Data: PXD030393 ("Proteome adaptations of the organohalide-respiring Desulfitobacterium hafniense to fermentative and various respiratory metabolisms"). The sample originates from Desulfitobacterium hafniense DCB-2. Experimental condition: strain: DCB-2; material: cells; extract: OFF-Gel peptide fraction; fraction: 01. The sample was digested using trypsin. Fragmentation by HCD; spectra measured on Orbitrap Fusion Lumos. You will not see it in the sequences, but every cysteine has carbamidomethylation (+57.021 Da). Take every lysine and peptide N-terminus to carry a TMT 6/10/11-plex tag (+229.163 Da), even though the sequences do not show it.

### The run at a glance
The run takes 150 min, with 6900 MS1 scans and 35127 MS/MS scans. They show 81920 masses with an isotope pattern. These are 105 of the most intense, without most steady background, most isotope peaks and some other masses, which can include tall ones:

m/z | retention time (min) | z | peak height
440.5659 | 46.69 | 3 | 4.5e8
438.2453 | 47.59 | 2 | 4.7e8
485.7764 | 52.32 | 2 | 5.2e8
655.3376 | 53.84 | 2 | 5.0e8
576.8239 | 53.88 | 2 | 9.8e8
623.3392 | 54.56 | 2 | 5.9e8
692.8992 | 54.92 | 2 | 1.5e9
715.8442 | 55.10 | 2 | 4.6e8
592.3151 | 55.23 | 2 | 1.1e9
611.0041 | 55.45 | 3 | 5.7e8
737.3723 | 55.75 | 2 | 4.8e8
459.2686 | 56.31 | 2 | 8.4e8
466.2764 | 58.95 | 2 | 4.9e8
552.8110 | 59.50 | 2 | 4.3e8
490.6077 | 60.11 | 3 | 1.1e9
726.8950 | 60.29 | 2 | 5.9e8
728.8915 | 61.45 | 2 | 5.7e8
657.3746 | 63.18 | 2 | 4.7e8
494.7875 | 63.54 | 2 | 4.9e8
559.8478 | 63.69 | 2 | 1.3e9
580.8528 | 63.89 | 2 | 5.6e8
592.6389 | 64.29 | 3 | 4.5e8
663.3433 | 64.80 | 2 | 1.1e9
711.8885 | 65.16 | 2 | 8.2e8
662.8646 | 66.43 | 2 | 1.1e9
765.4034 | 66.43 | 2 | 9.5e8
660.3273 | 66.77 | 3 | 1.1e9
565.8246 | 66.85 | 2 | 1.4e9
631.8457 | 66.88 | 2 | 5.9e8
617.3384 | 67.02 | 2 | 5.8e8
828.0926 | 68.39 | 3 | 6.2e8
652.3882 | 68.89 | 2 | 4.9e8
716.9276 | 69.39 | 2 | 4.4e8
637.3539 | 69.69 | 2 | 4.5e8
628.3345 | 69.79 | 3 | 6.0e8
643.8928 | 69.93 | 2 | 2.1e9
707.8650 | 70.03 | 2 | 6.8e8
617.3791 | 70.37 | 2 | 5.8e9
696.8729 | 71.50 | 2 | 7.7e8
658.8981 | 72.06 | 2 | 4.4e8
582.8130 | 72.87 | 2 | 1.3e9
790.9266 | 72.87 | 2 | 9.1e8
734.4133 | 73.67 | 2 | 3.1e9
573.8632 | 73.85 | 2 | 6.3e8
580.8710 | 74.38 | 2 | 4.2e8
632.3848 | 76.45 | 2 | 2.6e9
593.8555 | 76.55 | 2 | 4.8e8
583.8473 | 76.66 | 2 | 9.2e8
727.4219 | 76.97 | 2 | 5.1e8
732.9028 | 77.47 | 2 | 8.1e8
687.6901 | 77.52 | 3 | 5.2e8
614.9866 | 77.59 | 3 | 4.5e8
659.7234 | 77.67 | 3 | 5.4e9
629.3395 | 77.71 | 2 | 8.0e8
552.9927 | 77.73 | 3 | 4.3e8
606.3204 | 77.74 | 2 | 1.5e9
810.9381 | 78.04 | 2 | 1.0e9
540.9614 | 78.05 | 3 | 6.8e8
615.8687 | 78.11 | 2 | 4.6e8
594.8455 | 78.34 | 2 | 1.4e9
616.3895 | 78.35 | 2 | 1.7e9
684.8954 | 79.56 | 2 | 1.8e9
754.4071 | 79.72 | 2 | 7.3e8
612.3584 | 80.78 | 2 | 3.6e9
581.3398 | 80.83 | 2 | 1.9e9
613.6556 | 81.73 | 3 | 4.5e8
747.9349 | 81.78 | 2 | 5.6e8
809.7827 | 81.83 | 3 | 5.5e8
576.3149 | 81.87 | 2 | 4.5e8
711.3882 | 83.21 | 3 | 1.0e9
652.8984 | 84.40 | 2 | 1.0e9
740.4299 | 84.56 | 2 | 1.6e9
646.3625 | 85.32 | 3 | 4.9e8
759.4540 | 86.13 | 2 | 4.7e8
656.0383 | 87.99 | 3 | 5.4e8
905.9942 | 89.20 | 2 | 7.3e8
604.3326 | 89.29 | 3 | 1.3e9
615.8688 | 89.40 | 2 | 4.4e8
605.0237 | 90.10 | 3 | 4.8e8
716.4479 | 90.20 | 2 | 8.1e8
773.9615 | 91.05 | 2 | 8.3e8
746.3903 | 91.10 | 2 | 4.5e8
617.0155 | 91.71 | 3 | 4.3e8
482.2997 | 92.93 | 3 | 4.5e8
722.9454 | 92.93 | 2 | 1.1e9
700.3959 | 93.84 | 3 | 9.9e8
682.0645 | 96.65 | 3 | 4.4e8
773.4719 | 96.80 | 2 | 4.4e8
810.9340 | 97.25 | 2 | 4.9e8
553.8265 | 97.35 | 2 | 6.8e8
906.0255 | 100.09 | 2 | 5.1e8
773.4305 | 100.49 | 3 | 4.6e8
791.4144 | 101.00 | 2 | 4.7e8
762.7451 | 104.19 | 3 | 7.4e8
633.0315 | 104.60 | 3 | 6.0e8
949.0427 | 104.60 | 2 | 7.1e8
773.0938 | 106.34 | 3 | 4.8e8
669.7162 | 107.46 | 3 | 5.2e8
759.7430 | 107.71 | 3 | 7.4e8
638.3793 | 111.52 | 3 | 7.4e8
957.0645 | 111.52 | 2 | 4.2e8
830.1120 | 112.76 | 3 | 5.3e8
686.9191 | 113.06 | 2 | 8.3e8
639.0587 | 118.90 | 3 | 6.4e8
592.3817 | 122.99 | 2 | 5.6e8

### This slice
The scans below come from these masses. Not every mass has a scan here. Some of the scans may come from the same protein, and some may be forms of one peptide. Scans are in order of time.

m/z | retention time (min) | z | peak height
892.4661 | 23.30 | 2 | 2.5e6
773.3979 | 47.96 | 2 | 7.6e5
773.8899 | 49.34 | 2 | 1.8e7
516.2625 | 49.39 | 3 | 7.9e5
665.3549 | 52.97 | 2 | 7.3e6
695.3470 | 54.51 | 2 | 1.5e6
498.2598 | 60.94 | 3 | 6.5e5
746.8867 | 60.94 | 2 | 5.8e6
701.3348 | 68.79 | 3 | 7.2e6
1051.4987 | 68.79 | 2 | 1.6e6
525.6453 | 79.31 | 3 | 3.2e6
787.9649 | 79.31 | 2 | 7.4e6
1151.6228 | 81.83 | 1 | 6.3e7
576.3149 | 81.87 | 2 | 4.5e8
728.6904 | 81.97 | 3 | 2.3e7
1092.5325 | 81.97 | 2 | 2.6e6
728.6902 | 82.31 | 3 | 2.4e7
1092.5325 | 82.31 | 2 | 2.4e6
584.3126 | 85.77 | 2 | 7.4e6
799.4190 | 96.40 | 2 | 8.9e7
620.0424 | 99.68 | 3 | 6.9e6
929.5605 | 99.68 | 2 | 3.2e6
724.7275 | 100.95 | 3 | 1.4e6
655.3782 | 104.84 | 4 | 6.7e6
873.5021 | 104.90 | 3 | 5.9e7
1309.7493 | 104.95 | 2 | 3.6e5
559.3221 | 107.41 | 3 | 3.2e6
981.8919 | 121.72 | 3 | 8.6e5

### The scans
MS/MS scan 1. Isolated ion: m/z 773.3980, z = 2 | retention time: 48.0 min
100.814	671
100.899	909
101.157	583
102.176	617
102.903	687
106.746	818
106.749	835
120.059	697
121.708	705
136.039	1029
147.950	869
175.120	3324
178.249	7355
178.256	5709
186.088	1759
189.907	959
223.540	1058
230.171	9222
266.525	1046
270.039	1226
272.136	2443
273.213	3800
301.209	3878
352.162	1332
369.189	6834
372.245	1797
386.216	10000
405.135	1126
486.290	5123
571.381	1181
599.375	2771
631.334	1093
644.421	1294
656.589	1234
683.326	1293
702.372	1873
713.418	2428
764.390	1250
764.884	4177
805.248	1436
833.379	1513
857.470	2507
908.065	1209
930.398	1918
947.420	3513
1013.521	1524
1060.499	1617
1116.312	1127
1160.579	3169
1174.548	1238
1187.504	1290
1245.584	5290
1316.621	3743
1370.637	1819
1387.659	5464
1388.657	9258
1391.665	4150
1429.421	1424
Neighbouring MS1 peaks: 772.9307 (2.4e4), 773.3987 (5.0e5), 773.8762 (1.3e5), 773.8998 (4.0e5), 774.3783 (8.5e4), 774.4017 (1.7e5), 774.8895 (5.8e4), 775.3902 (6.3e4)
Marked peaks: y1 = 175.120, y3 = 386.216, y8 = 833.379, y9 = 947.420, y10 = 1060.499, y11 = 1174.548, y12 = 1245.584, b1 = 301.209, b2 = 372.245, b3 = 486.290, b4 = 599.375, b5 = 713.418, b7 = 857.470, b10 = 1160.579, y2-NH3 = 272.136, y3-NH3 = 369.189, y9-NH3 = 930.398, b9-H2O = 1013.521, a1 = 273.213, a4 = 571.381, p-H2O 2+ = 764.390, p-NH3 2+ = 764.884, AN internal = 186.088, tag ion = 230.171
Match: AANINSGSSEPNR (99%)
From: Large ribosomal subunit protein uL11 (rplK, B8G1V0)

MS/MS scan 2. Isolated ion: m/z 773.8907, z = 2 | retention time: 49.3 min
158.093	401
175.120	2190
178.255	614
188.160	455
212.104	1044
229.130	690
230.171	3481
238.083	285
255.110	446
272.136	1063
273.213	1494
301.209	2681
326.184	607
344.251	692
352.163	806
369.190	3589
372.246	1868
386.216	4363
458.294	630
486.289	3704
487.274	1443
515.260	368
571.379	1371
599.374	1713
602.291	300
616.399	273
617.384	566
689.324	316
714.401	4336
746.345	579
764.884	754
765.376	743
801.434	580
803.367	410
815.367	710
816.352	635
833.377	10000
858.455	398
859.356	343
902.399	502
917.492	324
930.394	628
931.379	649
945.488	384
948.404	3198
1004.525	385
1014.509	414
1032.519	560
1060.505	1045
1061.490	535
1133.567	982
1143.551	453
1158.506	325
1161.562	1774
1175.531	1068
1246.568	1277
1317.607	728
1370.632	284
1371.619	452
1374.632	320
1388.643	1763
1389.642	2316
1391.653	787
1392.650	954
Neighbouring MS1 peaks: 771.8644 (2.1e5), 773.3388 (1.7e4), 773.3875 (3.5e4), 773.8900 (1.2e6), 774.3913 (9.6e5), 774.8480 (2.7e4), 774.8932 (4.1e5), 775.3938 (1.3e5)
Against scan 1, this peptide measures about 0.99 Da heavier. The peaks in common include scan 1's b1, b2, b3, b4, y1, y3 and y8. Moved by the same mass: that scan's b5 to 714.401, b7 to 858.455, b10 to 1161.562, y9 to 948.404, y10 to 1061.490.
Marked peaks: y1 = 175.120, y3 = 386.216, y4 = 515.260, y5 = 602.291, y6 = 689.324, y7 = 746.345, y8 = 833.377, y9 = 948.404, y10 = 1061.490, y11 = 1175.531, y12 = 1246.568, b1 = 301.209, b2 = 372.246, b3 = 486.289, b4 = 599.374, b5 = 714.401, b6 = 801.434, b7 = 858.455, b8 = 945.488, b9 = 1032.519, b10 = 1161.562, y1-NH3 = 158.093, y2-NH3 = 272.136, y3-NH3 = 369.190, y8-H2O = 815.367, y8-NH3 = 816.352, y9-H2O = 930.394, y9-NH3 = 931.379, y11-NH3 = 1158.506, b9-H2O = 1014.509, b10-H2O = 1143.551, a1 = 273.213, a2 = 344.251, a3 = 458.294, a4 = 571.379, a8 = 917.492, a9 = 1004.525, a10 = 1133.567, p-H2O 2+ = 764.884, p-NH3 2+ = 765.376, PN internal = 212.104, tag ion = 230.171
Match: AANIN[Deamidated]SGSSEPNR (99%)
From: Large ribosomal subunit protein uL11 (rplK, B8G1V0)

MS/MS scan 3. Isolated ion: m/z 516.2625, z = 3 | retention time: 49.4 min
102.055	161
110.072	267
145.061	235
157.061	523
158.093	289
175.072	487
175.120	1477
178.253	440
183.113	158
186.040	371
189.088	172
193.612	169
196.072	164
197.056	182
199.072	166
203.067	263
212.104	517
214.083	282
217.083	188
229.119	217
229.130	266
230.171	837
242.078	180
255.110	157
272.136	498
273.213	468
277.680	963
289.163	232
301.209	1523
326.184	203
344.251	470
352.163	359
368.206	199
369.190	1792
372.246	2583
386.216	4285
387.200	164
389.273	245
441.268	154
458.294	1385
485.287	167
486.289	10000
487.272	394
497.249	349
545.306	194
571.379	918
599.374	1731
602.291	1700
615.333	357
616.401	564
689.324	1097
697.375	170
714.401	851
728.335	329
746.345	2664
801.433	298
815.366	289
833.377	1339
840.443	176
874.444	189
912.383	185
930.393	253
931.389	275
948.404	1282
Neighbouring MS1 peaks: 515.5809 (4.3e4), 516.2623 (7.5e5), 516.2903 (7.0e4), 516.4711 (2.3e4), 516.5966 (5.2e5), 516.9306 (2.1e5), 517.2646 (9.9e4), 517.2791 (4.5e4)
Same neutral mass as scan 2, at another charge and at about the same time. Shared peaks include that scan's b6, y1, y3, y5, y6, y7, y8 and y9.
Marked peaks: y1 = 175.120, y2 = 289.163, y3 = 386.216, y3 2+ = 193.612, y5 = 602.291, y6 = 689.324, y7 = 746.345, y8 = 833.377, y9 = 948.404, b1 = 301.209, b2 = 372.246, b3 = 486.289, b4 = 599.374, b5 = 714.401, b6 = 801.433, y1-NH3 = 158.093, y2-NH3 = 272.136, y3-H2O = 368.206, y3-NH3 = 369.190, y4-H2O = 497.249, y7-H2O = 728.335, y8-H2O = 815.366, y9-H2O = 930.393, b5-NH3 = 697.375, b7-H2O = 840.443, a1 = 273.213, a2 = 344.251, a3 = 458.294, a4 = 571.379, SG internal = 145.061, SS-H2O internal = 157.061, SS internal = 175.072, SE-CO internal = 189.088, SE-H2O internal = 199.072, N[Deamidated]S internal = 203.067, PN internal = 212.104, SE internal = 217.083, IN[Deamidated] internal = 229.119, immonium E = 102.055, tag ion = 230.171, y9-H2O iso1 = 931.389
Match: AANIN[Deamidated]SGSSEPNR (99%)
From: Large ribosomal subunit protein uL11 (rplK, B8G1V0)

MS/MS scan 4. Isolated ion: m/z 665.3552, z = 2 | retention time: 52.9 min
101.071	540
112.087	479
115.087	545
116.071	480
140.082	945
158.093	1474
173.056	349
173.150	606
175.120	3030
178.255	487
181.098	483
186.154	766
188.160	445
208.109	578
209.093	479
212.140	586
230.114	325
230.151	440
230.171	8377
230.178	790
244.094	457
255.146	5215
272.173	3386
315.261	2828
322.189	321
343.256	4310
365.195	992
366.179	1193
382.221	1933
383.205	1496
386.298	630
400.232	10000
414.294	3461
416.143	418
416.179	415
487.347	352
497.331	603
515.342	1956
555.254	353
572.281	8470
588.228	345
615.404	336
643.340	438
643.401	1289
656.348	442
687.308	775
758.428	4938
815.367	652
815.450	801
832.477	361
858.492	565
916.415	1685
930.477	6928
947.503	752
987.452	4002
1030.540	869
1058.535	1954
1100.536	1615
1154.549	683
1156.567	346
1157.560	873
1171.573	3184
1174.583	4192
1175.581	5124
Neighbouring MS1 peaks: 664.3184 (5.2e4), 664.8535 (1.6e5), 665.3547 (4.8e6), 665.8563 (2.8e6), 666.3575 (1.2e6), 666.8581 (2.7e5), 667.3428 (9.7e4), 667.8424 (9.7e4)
Marked peaks: y1 = 175.120, y2 = 272.173, y3 = 400.232, y5 = 572.281, y6 = 687.308, y7 = 815.367, y8 = 916.415, y9 = 987.452, b1 = 343.256, b2 = 414.294, b3 = 515.342, b4 = 643.401, b5 = 758.428, b6 = 815.450, b7 = 930.477, b8 = 1058.535, y1-NH3 = 158.093, y2-NH3 = 255.146, y3-H2O = 382.221, y3-NH3 = 383.205, y5-NH3 = 555.254, b3-H2O = 497.331, a1 = 315.261, a2 = 386.298, a3 = 487.347, a4 = 615.404, a8 = 1030.540, p-H2O 2+ = 656.348, DG internal = 173.056, TQ internal = 230.114, QD internal = 244.094, QDGD internal = 416.143, ATQD internal = 416.179, immonium Q = 101.071, immonium R-NH3 = 112.087, tag ion = 230.171
Match: LATQDGDQPR (99%)
From: Pyridoxamine 5'-phosphate oxidase-related FMN-binding (Dhaf_2119, B8FS17)

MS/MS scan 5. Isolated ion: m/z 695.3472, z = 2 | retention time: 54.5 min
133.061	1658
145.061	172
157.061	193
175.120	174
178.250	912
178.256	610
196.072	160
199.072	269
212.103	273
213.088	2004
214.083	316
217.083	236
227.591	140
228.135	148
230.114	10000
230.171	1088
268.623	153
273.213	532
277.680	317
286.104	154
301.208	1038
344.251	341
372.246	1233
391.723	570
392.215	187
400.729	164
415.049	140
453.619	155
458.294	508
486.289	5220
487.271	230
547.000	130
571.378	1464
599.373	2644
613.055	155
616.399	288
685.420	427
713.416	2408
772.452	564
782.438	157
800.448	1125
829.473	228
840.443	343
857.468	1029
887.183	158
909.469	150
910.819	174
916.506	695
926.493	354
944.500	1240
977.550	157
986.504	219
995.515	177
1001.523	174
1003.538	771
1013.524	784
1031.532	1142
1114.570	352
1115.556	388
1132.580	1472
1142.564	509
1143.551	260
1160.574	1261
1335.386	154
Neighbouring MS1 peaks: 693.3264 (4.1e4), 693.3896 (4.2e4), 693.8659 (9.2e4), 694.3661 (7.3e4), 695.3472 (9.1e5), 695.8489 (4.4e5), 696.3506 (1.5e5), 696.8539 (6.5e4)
Against scan 1, this peptide measures about 156.10 Da lighter. The peaks in common include scan 1's b1, b2, b3, b4, b5, b7 and b10. Moved by the same mass: scan 1's y3 to 230.114 (y2 here).
Marked peaks: y1 = 133.061, y2 = 230.114, b1 = 301.208, b2 = 372.246, b3 = 486.289, b4 = 599.373, b5 = 713.416, b6 = 800.448, b7 = 857.468, b8 = 944.500, b9 = 1031.532, b10 = 1160.574, y2-H2O = 212.103, y2-NH3 = 213.088, b6-H2O = 782.438, b7-NH3 = 840.443, b8-H2O = 926.493, b9-H2O = 1013.524, b10-H2O = 1142.564, b10-NH3 = 1143.551, a1 = 273.213, a2 = 344.251, a3 = 458.294, a4 = 571.378, a5 = 685.420, a6 = 772.452, a7 = 829.473, a8 = 916.506, a9 = 1003.538, a10 = 1132.580, SG internal = 145.061, SE-H2O internal = 199.072, SE internal = 217.083, NI internal = 228.135, tag ion = 230.171
Match: AANINSGSSEPN (99%)
From: Large ribosomal subunit protein uL11 (rplK, B8G1V0)

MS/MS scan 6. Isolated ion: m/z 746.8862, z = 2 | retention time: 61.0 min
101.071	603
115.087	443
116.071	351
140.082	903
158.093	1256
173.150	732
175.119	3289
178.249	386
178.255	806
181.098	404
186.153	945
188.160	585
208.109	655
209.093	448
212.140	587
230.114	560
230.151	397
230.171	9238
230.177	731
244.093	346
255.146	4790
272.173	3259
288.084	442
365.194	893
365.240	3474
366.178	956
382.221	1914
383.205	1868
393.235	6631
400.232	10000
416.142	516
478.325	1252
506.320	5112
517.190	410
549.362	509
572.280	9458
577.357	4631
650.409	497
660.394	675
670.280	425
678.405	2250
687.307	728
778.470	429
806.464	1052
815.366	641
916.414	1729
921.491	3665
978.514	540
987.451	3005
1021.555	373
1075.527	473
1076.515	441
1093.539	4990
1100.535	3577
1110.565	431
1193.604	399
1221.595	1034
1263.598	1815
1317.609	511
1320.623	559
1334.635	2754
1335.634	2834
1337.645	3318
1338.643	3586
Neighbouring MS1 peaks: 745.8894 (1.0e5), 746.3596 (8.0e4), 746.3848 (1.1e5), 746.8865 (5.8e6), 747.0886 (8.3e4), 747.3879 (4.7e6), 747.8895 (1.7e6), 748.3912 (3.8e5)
Against scan 4, the neutral mass is about 163.06 Da heavier. Shared peaks include that scan's y1, y2, y3, y5, y6, y7, y8 and y9. Moved by the same mass: scan 4's b1 to 506.320 (b2 here), b2 to 577.357 (b3 here), b3 to 678.405 (b4 here), b4 to 806.464 (b5 here), b5 to 921.491 (b6 here).
Marked peaks: y1 = 175.119, y2 = 272.173, y3 = 400.232, y5 = 572.280, y6 = 687.307, y7 = 815.366, y8 = 916.414, y9 = 987.451, y10 = 1100.535, b1 = 393.235, b2 = 506.320, b3 = 577.357, b4 = 678.405, b5 = 806.464, b6 = 921.491, b7 = 978.514, b8 = 1093.539, b9 = 1221.595, y1-NH3 = 158.093, y2-NH3 = 255.146, y3-H2O = 382.221, y3-NH3 = 383.205, y6-NH3 = 670.280, b4-H2O = 660.394, b8-H2O = 1075.527, b8-NH3 = 1076.515, a1 = 365.240, a2 = 478.325, a3 = 549.362, a4 = 650.409, a5 = 778.470, a9 = 1193.604, TQ internal = 230.114, QD internal = 244.093, DGD internal = 288.084, QDGD internal = 416.142, immonium Q = 101.071, tag ion = 230.171
Match: YLATQDGDQPR (99%)
From: Pyridoxamine 5'-phosphate oxidase-related FMN-binding (Dhaf_2119, B8FS17)

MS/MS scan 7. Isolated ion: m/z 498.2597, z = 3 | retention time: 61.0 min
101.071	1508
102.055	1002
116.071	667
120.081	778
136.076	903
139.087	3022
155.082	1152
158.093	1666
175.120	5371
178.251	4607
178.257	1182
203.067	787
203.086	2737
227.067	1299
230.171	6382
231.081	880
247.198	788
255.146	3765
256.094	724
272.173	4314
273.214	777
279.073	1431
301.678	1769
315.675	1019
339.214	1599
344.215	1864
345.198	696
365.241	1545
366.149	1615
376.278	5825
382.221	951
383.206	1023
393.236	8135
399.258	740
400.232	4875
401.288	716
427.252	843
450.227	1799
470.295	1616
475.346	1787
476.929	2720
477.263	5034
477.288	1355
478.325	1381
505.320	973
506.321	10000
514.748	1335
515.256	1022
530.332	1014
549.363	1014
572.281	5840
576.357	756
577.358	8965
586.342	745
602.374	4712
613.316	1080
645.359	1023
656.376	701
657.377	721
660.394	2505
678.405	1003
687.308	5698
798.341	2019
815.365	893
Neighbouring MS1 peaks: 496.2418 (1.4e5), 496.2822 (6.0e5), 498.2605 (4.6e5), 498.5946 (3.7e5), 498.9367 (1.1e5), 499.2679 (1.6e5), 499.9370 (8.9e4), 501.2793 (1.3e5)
The same neutral mass as scan 6, at another charge and at about the same time. The peaks in common include scan 6's b3, b4, y1, y2, y3, y5, y6 and y7.
Marked peaks: y1 = 175.120, y2 = 272.173, y3 = 400.232, y4 = 515.256, y5 = 572.281, y6 = 687.308, y7 = 815.365, b1 = 393.236, b2 = 506.321, b3 = 577.358, b4 = 678.405, y1-NH3 = 158.093, y2-NH3 = 255.146, y3-H2O = 382.221, y3-NH3 = 383.206, y7-NH3 = 798.341, b4-H2O = 660.394, a1 = 365.241, a2 = 478.325, a3 = 549.363, immonium Q = 101.071, immonium Y = 136.076, tag ion = 230.171
Match: YLATQDGDQPR (99%)
From: Pyridoxamine 5'-phosphate oxidase-related FMN-binding (Dhaf_2119, B8FS17)

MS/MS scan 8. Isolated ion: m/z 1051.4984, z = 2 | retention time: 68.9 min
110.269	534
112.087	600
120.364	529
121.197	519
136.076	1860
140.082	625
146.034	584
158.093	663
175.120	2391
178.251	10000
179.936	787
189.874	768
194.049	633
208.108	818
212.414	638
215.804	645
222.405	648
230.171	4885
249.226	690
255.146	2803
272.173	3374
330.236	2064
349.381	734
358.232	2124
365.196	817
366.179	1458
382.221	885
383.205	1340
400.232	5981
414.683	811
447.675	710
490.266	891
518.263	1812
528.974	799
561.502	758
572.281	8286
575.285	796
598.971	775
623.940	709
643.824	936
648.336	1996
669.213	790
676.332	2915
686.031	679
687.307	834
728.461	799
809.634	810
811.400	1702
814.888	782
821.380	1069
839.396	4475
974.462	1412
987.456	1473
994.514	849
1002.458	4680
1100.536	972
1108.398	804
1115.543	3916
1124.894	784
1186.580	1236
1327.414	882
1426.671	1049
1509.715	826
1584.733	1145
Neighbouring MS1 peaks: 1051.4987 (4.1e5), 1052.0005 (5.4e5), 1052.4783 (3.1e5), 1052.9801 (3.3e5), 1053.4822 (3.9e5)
Relative to scan 6, the neutral mass is about 609.22 Da heavier. Recurring here: that scan's y1, y2, y3, y5, y6, y9 and y10. Moved by the same mass: that scan's b1 to 1002.458 (b6 here), b2 to 1115.543 (b7 here), b3 to 1186.580 (b8 here).
Marked peaks: y1 = 175.120, y2 = 272.173, y3 = 400.232, y5 = 572.281, y6 = 687.307, y9 = 987.456, y10 = 1100.536, y12 = 1426.671, y14 = 1584.733, b1 = 358.232, b2 = 518.263, b3 = 575.285, b4 = 676.332, b5 = 839.396, b6 = 1002.458, b7 = 1115.543, b8 = 1186.580, y1-NH3 = 158.093, y2-NH3 = 255.146, y3-H2O = 382.221, y3-NH3 = 383.205, y13-H2O = 1509.715, b5-H2O = 821.380, a1 = 330.236, a2 = 490.266, a4 = 648.336, a5 = 811.400, a6 = 974.462, immonium R-NH3 = 112.087, immonium Y = 136.076, tag ion = 230.171
Match: QCGTYYLATQDGDQPR (99%)
From: Pyridoxamine 5'-phosphate oxidase-related FMN-binding (Dhaf_2119, B8FS17)

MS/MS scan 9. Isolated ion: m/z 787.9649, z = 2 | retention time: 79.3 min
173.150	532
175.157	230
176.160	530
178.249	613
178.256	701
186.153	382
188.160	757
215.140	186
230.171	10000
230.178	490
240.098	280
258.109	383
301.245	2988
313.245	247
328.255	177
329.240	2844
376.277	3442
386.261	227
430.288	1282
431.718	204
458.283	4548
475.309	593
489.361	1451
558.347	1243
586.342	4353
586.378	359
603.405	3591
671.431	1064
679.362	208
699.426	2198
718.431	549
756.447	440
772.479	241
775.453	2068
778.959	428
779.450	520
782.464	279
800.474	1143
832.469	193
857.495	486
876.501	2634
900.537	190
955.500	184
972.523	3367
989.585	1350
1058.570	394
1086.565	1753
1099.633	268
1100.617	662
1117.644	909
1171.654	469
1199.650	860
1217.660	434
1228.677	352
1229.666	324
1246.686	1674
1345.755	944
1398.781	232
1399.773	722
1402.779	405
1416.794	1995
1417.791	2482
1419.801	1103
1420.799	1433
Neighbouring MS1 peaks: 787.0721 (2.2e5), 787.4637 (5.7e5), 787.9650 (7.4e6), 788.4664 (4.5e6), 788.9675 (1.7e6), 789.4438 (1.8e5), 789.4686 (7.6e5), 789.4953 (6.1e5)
Marked peaks: y1 = 376.277, y2 = 489.361, y3 = 603.405, y4 = 718.431, y5 = 775.453, y6 = 876.501, y7 = 989.585, y8 = 1117.644, y9 = 1246.686, b1 = 329.240, b2 = 458.283, b3 = 586.342, b4 = 699.426, b5 = 800.474, b6 = 857.495, b7 = 972.523, b8 = 1086.565, b9 = 1199.650, y3-NH3 = 586.378, y8-H2O = 1099.633, y8-NH3 = 1100.617, y9-H2O = 1228.677, y9-NH3 = 1229.666, b5-H2O = 782.464, b7-NH3 = 955.500, a1 = 301.245, a2 = 430.288, a3 = 558.347, a4 = 671.431, a5 = 772.479, a8 = 1058.570, a9 = 1171.654, p-H2O 2+ = 778.959, p-NH3 2+ = 779.450, LT internal = 215.140, EQ-H2O internal = 240.098, EQ internal = 258.109, tag ion = 230.171
Match: VEQLTGDNLK (99%)
From: Cell shape-determining protein MreC (Dhaf_4350, B8FVF3)

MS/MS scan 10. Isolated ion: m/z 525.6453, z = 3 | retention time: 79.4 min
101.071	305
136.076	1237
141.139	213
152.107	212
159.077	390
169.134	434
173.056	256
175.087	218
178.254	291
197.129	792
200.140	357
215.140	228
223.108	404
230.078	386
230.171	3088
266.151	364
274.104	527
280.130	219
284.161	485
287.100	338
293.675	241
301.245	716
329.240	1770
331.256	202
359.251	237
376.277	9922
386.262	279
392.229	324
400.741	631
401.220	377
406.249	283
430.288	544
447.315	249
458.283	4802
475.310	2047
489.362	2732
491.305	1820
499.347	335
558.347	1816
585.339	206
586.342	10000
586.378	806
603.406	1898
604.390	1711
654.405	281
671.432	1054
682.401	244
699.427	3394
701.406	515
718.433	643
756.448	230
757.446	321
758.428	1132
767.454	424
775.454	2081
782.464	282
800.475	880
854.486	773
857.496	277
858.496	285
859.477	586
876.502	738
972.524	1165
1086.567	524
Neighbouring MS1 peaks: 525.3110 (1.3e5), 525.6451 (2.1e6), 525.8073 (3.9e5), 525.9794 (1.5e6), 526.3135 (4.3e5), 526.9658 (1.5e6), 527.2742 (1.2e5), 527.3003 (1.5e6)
The same neutral mass as scan 9, at another charge and at about the same time. The peaks in common include that scan's b7, b8, y1, y2, y3, y4, y5 and y6.
Marked peaks: y1 = 376.277, y2 = 489.362, y3 = 603.406, y4 = 718.433, y5 = 775.454, y6 = 876.502, b1 = 329.240, b2 = 458.283, b3 = 586.342, b4 = 699.427, b5 = 800.475, b6 = 857.496, b7 = 972.524, b8 = 1086.567, y1-NH3 = 359.251, y3-NH3 = 586.378, y4-NH3 = 701.406, y5-H2O = 757.446, y5-NH3 = 758.428, y6-H2O = 858.496, y6-NH3 = 859.477, b4-NH3 = 682.401, b5-H2O = 782.464, a1 = 301.245, a2 = 430.288, a3 = 558.347, a4 = 671.432, TG internal = 159.077, GD internal = 173.056, LT-H2O internal = 197.129, LT internal = 215.140, DN internal = 230.078, TGD internal = 274.104, GDN internal = 287.100, immonium Q = 101.071, tag ion = 230.171
Match: VEQLTGDNLK (99%)
From: Cell shape-determining protein MreC (Dhaf_4350, B8FVF3)

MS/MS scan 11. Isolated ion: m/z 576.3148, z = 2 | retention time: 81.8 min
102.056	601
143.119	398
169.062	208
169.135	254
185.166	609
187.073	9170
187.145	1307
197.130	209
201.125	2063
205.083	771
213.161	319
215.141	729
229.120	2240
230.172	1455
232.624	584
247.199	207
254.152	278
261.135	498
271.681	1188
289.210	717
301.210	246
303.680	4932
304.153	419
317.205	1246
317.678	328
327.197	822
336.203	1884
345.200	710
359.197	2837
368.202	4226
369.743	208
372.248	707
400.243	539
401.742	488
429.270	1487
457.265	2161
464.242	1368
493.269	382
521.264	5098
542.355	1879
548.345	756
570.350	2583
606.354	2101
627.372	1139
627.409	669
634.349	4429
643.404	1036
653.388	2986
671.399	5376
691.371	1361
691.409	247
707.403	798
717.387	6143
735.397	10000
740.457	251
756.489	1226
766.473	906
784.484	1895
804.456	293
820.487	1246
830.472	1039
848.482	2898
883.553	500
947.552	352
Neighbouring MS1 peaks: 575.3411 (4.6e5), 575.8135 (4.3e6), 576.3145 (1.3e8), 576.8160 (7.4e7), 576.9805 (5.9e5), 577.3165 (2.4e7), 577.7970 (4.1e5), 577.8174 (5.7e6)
Marked peaks: y2 = 205.083, y3 = 304.153, b1 = 317.205, b2 = 464.242, b3 = 521.264, b4 = 634.349, b5 = 735.397, b6 = 848.482, b7 = 947.552, y2-H2O = 187.073, b2-CH4SO = 400.243, b3-CH4SO = 457.265, b4-CH4SO = 570.350, b5-CH4SO = 671.399, b5-H2O = 717.387, b6-CH4SO = 784.484, b6-H2O = 830.472, b7-CH4SO = 883.553, a1 = 289.210, a3 = 493.269, a4 = 606.354, a5 = 707.403, a6 = 820.487, IV-CO internal = 185.166, IT-CO internal = 187.145, IT-H2O internal = 197.130, VE-CO internal = 201.125, IV internal = 213.161, IT internal = 215.141, VE internal = 229.120, immonium E = 102.056, tag ion = 230.172
Match: SM[Oxidation]GITIVEG (99%)
From: Large ribosomal subunit protein uL11 (rplK, B8G1V0)

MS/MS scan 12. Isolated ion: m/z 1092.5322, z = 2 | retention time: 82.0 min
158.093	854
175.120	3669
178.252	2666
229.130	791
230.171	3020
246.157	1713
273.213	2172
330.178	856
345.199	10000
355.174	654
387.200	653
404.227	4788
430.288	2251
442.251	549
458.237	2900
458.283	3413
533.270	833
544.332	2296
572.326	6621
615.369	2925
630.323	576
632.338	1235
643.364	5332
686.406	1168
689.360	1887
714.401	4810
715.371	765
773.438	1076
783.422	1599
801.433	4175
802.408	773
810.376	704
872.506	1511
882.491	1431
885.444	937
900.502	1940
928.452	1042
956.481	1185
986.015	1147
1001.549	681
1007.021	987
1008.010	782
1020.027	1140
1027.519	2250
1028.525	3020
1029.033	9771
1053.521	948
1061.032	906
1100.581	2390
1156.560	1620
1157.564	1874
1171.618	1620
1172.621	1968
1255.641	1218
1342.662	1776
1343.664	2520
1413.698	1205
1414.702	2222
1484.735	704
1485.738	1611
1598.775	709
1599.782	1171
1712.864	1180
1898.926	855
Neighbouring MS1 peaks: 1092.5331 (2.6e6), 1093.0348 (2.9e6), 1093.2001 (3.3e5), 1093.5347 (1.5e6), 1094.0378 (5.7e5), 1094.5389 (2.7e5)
Marked peaks: y1 = 175.120, y2 = 246.157, y4 = 404.227, y5 = 533.270, y6 = 632.338, b1 = 345.199, b2 = 458.283, b3 = 572.326, b4 = 643.364, b5 = 714.401, b6 = 801.433, b7 = 900.502, b9 = 1100.581, b10 = 1171.618, y1-NH3 = 158.093, y2-NH3 = 229.130, y3-NH3 = 330.178, y4-NH3 = 387.200, y8-CH4SO = 802.408, b6-H2O = 783.422, b7-H2O = 882.491, a2 = 430.288, a3 = 544.332, a4 = 615.369, a5 = 686.406, a6 = 773.438, a7 = 872.506, tag ion = 230.171, b10 iso1 = 1172.621
Match: DLNAASVEAAM[Oxidation]SM[Oxidation]VEGTAR (99%)
From: Large ribosomal subunit protein uL11 (rplK, B8G1V0)

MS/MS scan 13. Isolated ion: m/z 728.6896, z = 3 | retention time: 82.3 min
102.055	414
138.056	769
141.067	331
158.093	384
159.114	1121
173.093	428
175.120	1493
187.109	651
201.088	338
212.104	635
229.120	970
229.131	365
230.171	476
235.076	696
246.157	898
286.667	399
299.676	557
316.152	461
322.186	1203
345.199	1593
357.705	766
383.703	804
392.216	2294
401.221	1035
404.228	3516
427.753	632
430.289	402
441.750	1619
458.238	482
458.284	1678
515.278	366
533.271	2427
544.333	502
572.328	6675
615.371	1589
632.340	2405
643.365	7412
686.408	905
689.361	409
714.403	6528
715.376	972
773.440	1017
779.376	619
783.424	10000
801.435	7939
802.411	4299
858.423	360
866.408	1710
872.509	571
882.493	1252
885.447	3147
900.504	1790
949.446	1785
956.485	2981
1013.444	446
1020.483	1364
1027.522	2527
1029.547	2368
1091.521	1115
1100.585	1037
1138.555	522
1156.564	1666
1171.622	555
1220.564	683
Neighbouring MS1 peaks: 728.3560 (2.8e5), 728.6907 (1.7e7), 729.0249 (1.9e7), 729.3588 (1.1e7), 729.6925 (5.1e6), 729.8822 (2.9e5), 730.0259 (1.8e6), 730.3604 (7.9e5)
The same neutral mass as scan 12, at another charge and at about the same time. Recurring here: scan 12's b7, b9, b10, y1, y2, y4, y5 and y6.
Marked peaks: y1 = 175.120, y2 = 246.157, y4 = 404.228, y5 = 533.271, y6 = 632.340, y7 = 779.376, y8 = 866.408, y9 = 1013.444, b1 = 345.199, b2 = 458.284, b3 = 572.328, b4 = 643.365, b5 = 714.403, b6 = 801.435, b7 = 900.504, b8 = 1029.547, b9 = 1100.585, b10 = 1171.622, y1-NH3 = 158.093, y2-NH3 = 229.131, y7-CH4SO = 715.376, y8-CH4SO = 802.411, y9-CH4SO = 949.446, y10-CH4SO = 1020.483, y11-CH4SO = 1091.521, y12-CH4SO = 1220.564, b6-H2O = 783.424, b7-H2O = 882.493, a2 = 430.289, a3 = 544.333, a4 = 615.371, a5 = 686.408, a6 = 773.440, a7 = 872.509, SV-CO internal = 159.114, TA internal = 173.093, SV internal = 187.109, EA internal = 201.088, VE internal = 229.120, M[Oxidation]S internal = 235.076, SVE internal = 316.152, immonium E = 102.055, tag ion = 230.171
Match: DLNAASVEAAM[Oxidation]SM[Oxidation]VEGTAR (99%)
From: Large ribosomal subunit protein uL11 (rplK, B8G1V0)

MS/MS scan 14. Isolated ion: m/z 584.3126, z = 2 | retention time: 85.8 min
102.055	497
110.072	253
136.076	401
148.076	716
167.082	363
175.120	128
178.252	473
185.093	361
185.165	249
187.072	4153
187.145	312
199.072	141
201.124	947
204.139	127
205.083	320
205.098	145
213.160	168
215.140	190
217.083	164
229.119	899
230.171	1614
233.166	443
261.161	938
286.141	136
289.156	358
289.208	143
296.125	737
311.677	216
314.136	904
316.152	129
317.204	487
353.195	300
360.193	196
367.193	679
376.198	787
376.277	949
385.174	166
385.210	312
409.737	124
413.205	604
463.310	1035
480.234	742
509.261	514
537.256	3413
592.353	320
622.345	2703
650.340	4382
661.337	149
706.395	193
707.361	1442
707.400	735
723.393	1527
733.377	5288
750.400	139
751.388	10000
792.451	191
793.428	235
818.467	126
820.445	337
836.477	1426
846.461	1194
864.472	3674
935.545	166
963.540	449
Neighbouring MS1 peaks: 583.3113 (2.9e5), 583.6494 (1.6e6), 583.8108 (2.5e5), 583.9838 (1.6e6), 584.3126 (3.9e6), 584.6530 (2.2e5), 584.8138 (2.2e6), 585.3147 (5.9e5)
Relative to scan 11, this peptide measures about 16.00 Da heavier. Recurring here: that scan's b1 and y2. Moved by the same mass: that scan's b2 to 480.234, b3 to 537.256, b4 to 650.340, b5 to 751.388, b6 to 864.472.
Marked peaks: y2 = 205.083, b1 = 317.204, b2 = 480.234, b3 = 537.256, b4 = 650.340, b5 = 751.388, b6 = 864.472, b7 = 963.540, y2-H2O = 187.072, y3-H2O = 286.141, b5-H2O = 733.377, b6-H2O = 846.461, a1 = 289.208, a3 = 509.261, a4 = 622.345, a5 = 723.393, a6 = 836.477, a7 = 935.545, IV-CO internal = 185.165, IT-CO internal = 187.145, VE-CO internal = 201.124, IV internal = 213.160, IT internal = 215.140, VE internal = 229.119, immonium E = 102.055, tag ion = 230.171
Match: SM[Dioxidation]GITIVEG (90%)
From: Large ribosomal subunit protein uL11 (rplK, B8G1V0)

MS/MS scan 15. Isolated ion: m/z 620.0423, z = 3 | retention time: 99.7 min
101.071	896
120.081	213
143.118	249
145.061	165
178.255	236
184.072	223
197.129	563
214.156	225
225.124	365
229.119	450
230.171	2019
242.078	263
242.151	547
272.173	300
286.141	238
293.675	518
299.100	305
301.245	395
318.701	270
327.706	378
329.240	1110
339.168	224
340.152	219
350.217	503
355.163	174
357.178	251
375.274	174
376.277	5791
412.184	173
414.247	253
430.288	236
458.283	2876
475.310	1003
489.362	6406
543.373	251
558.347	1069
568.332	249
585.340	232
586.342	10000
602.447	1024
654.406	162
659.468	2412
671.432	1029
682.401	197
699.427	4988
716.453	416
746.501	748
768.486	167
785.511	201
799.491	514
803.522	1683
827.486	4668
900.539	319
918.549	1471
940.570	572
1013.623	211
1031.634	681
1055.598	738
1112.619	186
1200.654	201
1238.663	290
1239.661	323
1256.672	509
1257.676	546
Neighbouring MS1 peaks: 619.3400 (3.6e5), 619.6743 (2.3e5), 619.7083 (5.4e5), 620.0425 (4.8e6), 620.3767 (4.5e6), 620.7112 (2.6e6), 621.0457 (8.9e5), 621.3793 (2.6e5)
Marked peaks: y1 = 376.277, y2 = 489.362, y3 = 602.447, y4 = 659.468, y5 = 746.501, y6 = 803.522, y7 = 918.549, y8 = 1031.634, b1 = 329.240, b2 = 458.283, b3 = 586.342, b4 = 699.427, b5 = 827.486, b6 = 940.570, b7 = 1055.598, b8 = 1112.619, b10 = 1256.672, y6-H2O = 785.511, y7-H2O = 900.539, y8-H2O = 1013.623, b3-H2O = 568.332, b4-NH3 = 682.401, b10-H2O = 1238.663, a1 = 301.245, a2 = 430.288, a3 = 558.347, a4 = 671.432, a5 = 799.491, GS internal = 145.061, QI-CO internal = 214.156, LD internal = 229.119, QI internal = 242.151, LDG internal = 286.141, QLD internal = 357.178, immonium Q = 101.071, tag ion = 230.171, b10-H2O iso1 = 1239.661, b10 iso1 = 1257.676
Match: VEQIQLDGSGLLK (99%)
From: Cell shape-determining protein MreC (Dhaf_4350, B8FVF3)

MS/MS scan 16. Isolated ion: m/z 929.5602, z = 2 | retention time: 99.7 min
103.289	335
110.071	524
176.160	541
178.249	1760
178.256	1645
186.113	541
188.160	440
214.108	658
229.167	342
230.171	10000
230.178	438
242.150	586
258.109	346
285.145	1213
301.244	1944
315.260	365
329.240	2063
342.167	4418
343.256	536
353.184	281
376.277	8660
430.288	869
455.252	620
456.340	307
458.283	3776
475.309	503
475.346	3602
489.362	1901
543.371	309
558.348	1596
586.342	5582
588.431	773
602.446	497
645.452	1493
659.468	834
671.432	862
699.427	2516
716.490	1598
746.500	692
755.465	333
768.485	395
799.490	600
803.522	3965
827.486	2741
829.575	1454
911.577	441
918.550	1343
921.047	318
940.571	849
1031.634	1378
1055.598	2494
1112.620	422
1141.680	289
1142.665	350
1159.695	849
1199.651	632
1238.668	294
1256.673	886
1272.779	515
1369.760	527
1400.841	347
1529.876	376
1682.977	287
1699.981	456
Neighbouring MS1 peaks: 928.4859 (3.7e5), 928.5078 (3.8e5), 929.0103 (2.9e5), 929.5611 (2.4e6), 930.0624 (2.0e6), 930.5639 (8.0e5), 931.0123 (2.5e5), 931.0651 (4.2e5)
The same neutral mass as scan 15, in a different charge state and at about the same time. The peaks in common include that scan's y1, y2, y3, y4, y5, y6, y7 and y8.
Marked peaks: y1 = 376.277, y2 = 489.362, y3 = 602.446, y4 = 659.468, y5 = 746.500, y6 = 803.522, y7 = 918.550, y8 = 1031.634, y9 = 1159.695, y10 = 1272.779, y11 = 1400.841, y12 = 1529.876, b1 = 329.240, b2 = 458.283, b3 = 586.342, b4 = 699.427, b5 = 827.486, b6 = 940.571, b7 = 1055.598, b8 = 1112.620, b9 = 1199.651, b10 = 1256.673, b11 = 1369.760, y9-H2O = 1141.680, y9-NH3 = 1142.665, b10-H2O = 1238.668, a1 = 301.244, a2 = 430.288, a3 = 558.348, a4 = 671.432, a5 = 799.490, p-NH3 2+ = 921.047, QI internal = 242.150, EQ internal = 258.109, tag ion = 230.171
Match: VEQIQLDGSGLLK (99%)
From: Cell shape-determining protein MreC (Dhaf_4350, B8FVF3)

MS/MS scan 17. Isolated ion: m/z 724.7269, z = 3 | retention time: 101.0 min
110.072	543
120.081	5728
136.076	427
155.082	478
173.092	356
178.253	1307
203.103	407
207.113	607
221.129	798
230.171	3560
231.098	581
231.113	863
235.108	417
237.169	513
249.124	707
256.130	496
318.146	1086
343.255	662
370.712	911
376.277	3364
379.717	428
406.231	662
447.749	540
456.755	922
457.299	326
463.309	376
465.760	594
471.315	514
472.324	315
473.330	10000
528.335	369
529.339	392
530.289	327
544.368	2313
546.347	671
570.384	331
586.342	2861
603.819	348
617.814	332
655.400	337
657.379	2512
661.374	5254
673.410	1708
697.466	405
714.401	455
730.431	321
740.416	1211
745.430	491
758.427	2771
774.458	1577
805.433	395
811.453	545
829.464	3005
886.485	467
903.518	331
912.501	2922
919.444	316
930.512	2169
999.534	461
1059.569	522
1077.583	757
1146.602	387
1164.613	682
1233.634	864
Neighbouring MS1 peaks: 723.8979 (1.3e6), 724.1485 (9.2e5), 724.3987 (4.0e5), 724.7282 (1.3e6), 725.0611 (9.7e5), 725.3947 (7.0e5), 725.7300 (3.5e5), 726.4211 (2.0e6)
Marked peaks: y1 = 376.277, y2 = 473.330, y2 2+ = 237.169, y3 = 544.368, y4 = 673.410, y5 = 774.458, b1 = 343.255, b2 = 471.315, b3 = 586.342, b4 = 657.379, b5 = 758.427, b6 = 829.464, b7 = 930.512, b8 = 1077.583, b9 = 1164.613, y4-H2O = 655.400, y6-H2O = 903.518, b5-H2O = 740.416, b6-H2O = 811.453, b7-H2O = 912.501, b8-H2O = 1059.569, b9-H2O = 1146.602, b10-H2O = 1233.634, a5 = 730.431, AT-H2O internal = 155.082, AT internal = 173.092, TE-CO internal = 203.103, FS-CO internal = 207.113, TF-CO internal = 221.129, TE internal = 231.098, TF-H2O internal = 231.113, FS internal = 235.108, TF internal = 249.124, immonium F = 120.081, tag ion = 230.171
Match: LQDATATFSSFTEAPK (99%)
From: Pyridoxamine 5'-phosphate oxidase-related FMN-binding (Dhaf_2119, B8FS17)

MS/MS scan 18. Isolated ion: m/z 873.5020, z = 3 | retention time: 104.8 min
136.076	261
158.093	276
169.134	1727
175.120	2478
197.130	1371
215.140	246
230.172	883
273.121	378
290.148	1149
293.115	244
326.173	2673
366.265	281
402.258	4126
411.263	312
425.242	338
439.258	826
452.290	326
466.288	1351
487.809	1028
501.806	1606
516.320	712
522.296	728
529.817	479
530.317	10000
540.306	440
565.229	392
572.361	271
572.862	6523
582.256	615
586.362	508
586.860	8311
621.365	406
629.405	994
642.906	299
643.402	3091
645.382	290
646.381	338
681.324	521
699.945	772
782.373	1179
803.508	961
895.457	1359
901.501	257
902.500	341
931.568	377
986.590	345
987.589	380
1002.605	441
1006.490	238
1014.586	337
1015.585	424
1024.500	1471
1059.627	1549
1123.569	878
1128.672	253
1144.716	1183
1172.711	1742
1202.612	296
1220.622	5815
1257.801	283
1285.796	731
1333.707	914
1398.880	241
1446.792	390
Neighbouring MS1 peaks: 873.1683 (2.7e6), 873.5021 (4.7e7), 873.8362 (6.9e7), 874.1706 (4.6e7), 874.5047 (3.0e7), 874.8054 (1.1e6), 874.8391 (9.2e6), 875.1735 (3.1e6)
Marked peaks: y1 = 175.120, y2 = 290.148, y4 = 582.256, y5 = 681.324, y6 = 782.373, y7 = 895.457, y8 = 1024.500, y9 = 1123.569, y10 = 1220.622, y11 = 1333.707, y12 = 1446.792, b3 = 803.508, b3 2+ = 402.258, b4 = 931.568, b4 2+ = 466.288, b5 = 1002.605, b5 2+ = 501.806, b6 = 1059.627, b6 2+ = 530.317, b7 = 1172.711, b7 2+ = 586.860, b8 = 1285.796, b8 2+ = 643.402, b9 = 1398.880, b9 2+ = 699.945, y1-NH3 = 158.093, y2-NH3 = 273.121, y4-NH3 = 565.229, y8-H2O = 1006.490, y10-H2O = 1202.612, a7 = 1144.716, a8 = 1257.801, PV-CO internal = 169.134, PV internal = 197.130, IT internal = 215.140, YE internal = 293.115, PVE internal = 326.173, IPVE internal = 439.258, PVEIT internal = 540.306, immonium Y = 136.076, tag ion = 230.172
Match: TKDQAGLIIPVEITVYEDR (99%)
From: Large ribosomal subunit protein uL11 (rplK, B8G1V0)

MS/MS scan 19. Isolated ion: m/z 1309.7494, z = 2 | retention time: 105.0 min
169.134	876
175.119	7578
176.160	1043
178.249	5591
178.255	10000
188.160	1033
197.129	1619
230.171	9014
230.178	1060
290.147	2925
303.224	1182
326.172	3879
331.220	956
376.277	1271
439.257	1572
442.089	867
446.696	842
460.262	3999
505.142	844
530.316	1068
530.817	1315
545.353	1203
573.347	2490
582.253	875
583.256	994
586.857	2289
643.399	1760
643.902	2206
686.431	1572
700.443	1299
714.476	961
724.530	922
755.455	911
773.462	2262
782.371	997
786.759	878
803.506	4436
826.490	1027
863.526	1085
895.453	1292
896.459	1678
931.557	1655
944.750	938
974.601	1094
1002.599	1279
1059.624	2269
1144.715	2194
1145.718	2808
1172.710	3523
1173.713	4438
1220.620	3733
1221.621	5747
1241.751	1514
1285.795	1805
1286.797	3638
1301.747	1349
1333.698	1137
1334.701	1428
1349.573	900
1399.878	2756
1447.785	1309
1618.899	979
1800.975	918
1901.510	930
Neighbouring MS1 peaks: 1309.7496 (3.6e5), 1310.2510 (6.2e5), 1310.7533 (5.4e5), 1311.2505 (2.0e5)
Same neutral mass as scan 18, in a different charge state and at about the same time. The peaks in common include scan 18's b8, y1, y2, y4, y6, y7, y10 and y11.
Marked peaks: y1 = 175.119, y2 = 290.147, y4 = 582.253, y6 = 782.371, y7 = 895.453, y10 = 1220.620, y11 = 1333.698, b1 = 331.220, b3 = 803.506, b4 = 931.557, b5 = 1002.599, b6 = 1059.624, b7 = 1172.710, b8 = 1285.795, a1 = 303.224, a5 = 974.601, a7 = 1144.715, PVE internal = 326.172, IPVE internal = 439.257, tag ion = 230.171, a7 iso1 = 1145.718, b7 iso1 = 1173.713, y11 iso1 = 1334.701
Match: TKDQAGLIIPVEITVYEDR (99%)
From: Large ribosomal subunit protein uL11 (rplK, B8G1V0)

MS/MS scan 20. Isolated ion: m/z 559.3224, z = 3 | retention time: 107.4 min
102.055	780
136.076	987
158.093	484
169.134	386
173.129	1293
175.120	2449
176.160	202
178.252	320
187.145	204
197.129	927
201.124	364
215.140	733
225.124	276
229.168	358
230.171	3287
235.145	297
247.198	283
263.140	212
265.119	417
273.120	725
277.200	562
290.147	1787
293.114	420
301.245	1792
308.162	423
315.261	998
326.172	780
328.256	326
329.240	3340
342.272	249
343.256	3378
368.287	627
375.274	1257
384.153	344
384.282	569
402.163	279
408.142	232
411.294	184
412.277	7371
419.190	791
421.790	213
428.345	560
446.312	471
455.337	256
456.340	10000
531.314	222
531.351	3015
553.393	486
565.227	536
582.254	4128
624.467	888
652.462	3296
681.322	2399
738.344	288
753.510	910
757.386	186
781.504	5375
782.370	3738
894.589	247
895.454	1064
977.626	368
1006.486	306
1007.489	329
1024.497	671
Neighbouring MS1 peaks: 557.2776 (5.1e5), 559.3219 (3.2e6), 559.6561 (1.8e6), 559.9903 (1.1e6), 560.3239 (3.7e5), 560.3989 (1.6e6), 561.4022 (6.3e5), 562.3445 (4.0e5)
Relative to scan 18, this peptide measures about 942.54 Da lighter. Shared peaks include scan 18's y1, y2, y4, y5, y6, y7 and y8. Shifted by that mass: that scan's b8 to 343.256 (b1 here), b9 to 456.340 (b2 here).
Marked peaks: y1 = 175.120, y2 = 290.147, y3 = 419.190, y4 = 582.254, y5 = 681.322, y6 = 782.370, y7 = 895.454, y8 = 1024.497, b1 = 343.256, b2 = 456.340, b3 = 553.393, b4 = 652.462, b5 = 781.504, b6 = 894.589, y1-NH3 = 158.093, y2-NH3 = 273.120, y3-NH3 = 402.163, y4-NH3 = 565.227, y8-H2O = 1006.486, b7-H2O = 977.626, a1 = 315.261, a2 = 428.345, a4 = 624.467, a5 = 753.510, PV-CO internal = 169.134, TV-CO internal = 173.129, IT-CO internal = 187.145, PV internal = 197.129, TV internal = 201.124, IT internal = 215.140, VY-CO internal = 235.145, VY internal = 263.140, YE-CO internal = 265.119, YE internal = 293.114, PVE-H2O internal = 308.162, PVE internal = 326.172, YED internal = 408.142, immonium E = 102.055, immonium Y = 136.076, tag ion = 230.171, y8-H2O iso1 = 1007.489
Match: IIPVEITVYEDR (99%)
From: Large ribosomal subunit protein uL11 (rplK, B8G1V0)

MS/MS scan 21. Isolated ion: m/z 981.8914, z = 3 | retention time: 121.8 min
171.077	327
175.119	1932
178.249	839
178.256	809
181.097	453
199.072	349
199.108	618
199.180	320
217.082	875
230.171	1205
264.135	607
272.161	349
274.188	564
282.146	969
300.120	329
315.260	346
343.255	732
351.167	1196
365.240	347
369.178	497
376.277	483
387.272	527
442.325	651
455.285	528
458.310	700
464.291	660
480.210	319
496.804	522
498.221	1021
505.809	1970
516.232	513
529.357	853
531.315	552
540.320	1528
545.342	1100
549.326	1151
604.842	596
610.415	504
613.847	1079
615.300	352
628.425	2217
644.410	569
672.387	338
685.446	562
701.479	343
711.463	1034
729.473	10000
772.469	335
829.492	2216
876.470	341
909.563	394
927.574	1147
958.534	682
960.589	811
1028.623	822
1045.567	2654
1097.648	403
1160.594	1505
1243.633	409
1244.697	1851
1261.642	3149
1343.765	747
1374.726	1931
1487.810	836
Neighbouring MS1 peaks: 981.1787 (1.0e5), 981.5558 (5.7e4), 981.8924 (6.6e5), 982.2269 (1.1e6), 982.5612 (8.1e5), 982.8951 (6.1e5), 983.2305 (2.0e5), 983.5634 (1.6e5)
Marked peaks: y1 = 175.119, y2 = 274.188, y3 = 387.272, y4 = 458.310, y5 = 545.342, y6 = 644.410, y7 = 772.469, y8 = 829.492, y9 = 958.534, y10 = 1045.567, y11 = 1160.594, y12 = 1261.642, y13 = 1374.726, y14 = 1487.810, b1 = 343.255, b2 = 442.325, b3 = 529.357, b4 = 628.425, b5 = 729.473, b7 = 927.574, b8 = 1028.623, b10 = 1244.697, b11 = 1343.765, y12-H2O = 1243.633, b4-H2O = 610.415, b5-H2O = 711.463, b7-H2O = 909.563, b9-H2O = 1097.648, a1 = 315.260, a5 = 701.479, TP-H2O internal = 181.097, SE-H2O internal = 199.072, TP internal = 199.108, SE internal = 217.082, SAL internal = 272.161, EVLL internal = 455.285, PTTSE internal = 516.232, PTTSEV internal = 615.300, tag ion = 230.171
Match: IVSVTPTTSEVLLITDSEGQVSALVR (99%)
From: Cell shape-determining protein MreC (Dhaf_4350, B8FVF3)

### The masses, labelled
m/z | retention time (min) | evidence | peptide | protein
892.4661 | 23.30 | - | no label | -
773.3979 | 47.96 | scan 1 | AANINSGSSEPNR | rplK
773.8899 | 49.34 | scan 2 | AANIN[Deamidated]SGSSEPNR | rplK
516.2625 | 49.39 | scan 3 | AANIN[Deamidated]SGSSEPNR | rplK
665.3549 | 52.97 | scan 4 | LATQDGDQPR | Pyridoxamine 5'-phosphate oxidase-related FMN-binding (B8FS17)
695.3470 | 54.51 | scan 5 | AANINSGSSEPN | rplK
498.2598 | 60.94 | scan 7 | YLATQDGDQPR | Pyridoxamine 5'-phosphate oxidase-related FMN-binding (B8FS17)
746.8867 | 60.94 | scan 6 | YLATQDGDQPR | Pyridoxamine 5'-phosphate oxidase-related FMN-binding (B8FS17)
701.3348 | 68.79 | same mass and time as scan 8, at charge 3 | QCGTYYLATQDGDQPR | Pyridoxamine 5'-phosphate oxidase-related FMN-binding (B8FS17)
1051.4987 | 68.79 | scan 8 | QCGTYYLATQDGDQPR | Pyridoxamine 5'-phosphate oxidase-related FMN-binding (B8FS17)
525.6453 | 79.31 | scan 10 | VEQLTGDNLK | Cell shape-determining protein MreC (B8FVF3)
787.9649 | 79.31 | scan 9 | VEQLTGDNLK | Cell shape-determining protein MreC (B8FVF3)
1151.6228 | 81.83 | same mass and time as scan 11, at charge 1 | SM[Oxidation]GITIVEG | rplK
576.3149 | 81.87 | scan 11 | SM[Oxidation]GITIVEG | rplK
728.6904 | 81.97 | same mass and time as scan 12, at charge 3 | DLNAASVEAAM[Oxidation]SM[Oxidation]VEGTAR | rplK
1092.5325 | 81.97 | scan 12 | DLNAASVEAAM[Oxidation]SM[Oxidation]VEGTAR | rplK
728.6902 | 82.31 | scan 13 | DLNAASVEAAM[Oxidation]SM[Oxidation]VEGTAR | rplK
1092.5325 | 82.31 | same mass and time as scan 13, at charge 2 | DLNAASVEAAM[Oxidation]SM[Oxidation]VEGTAR | rplK
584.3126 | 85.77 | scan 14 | SM[Dioxidation]GITIVEG | rplK
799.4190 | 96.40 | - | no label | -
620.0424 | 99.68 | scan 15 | VEQIQLDGSGLLK | Cell shape-determining protein MreC (B8FVF3)
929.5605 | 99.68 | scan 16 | VEQIQLDGSGLLK | Cell shape-determining protein MreC (B8FVF3)
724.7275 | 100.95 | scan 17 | LQDATATFSSFTEAPK | Pyridoxamine 5'-phosphate oxidase-related FMN-binding (B8FS17)
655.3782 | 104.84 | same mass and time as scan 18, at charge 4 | TKDQAGLIIPVEITVYEDR | rplK
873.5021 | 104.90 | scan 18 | TKDQAGLIIPVEITVYEDR | rplK
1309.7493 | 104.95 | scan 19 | TKDQAGLIIPVEITVYEDR | rplK
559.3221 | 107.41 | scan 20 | IIPVEITVYEDR | rplK
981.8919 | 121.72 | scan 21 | IVSVTPTTSEVLLITDSEGQVSALVR | Cell shape-determining protein MreC (B8FVF3)

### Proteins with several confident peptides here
- Scans 1, 2, 3, 5, 11, 12, 13, 14, 18, 19 and 20: 6 peptides of Large ribosomal subunit protein uL11 (rplK, B8G1V0). These scans cover residues 46-64, 82-94 and 115-142 of its 142 residues.
- Scans 4, 6, 7, 8 and 17: 4 peptides of Pyridoxamine 5'-phosphate oxidase-related FMN-binding (Dhaf_2119, B8FS17). These scans cover residues 10-25 and 112-127 of its 131 residues.
- Scans 9, 10, 15, 16 and 21: 3 peptides of Cell shape-determining protein MreC (Dhaf_4350, B8FVF3). These scans cover residues 84-93, 165-190 and 251-263 of its 288 residues.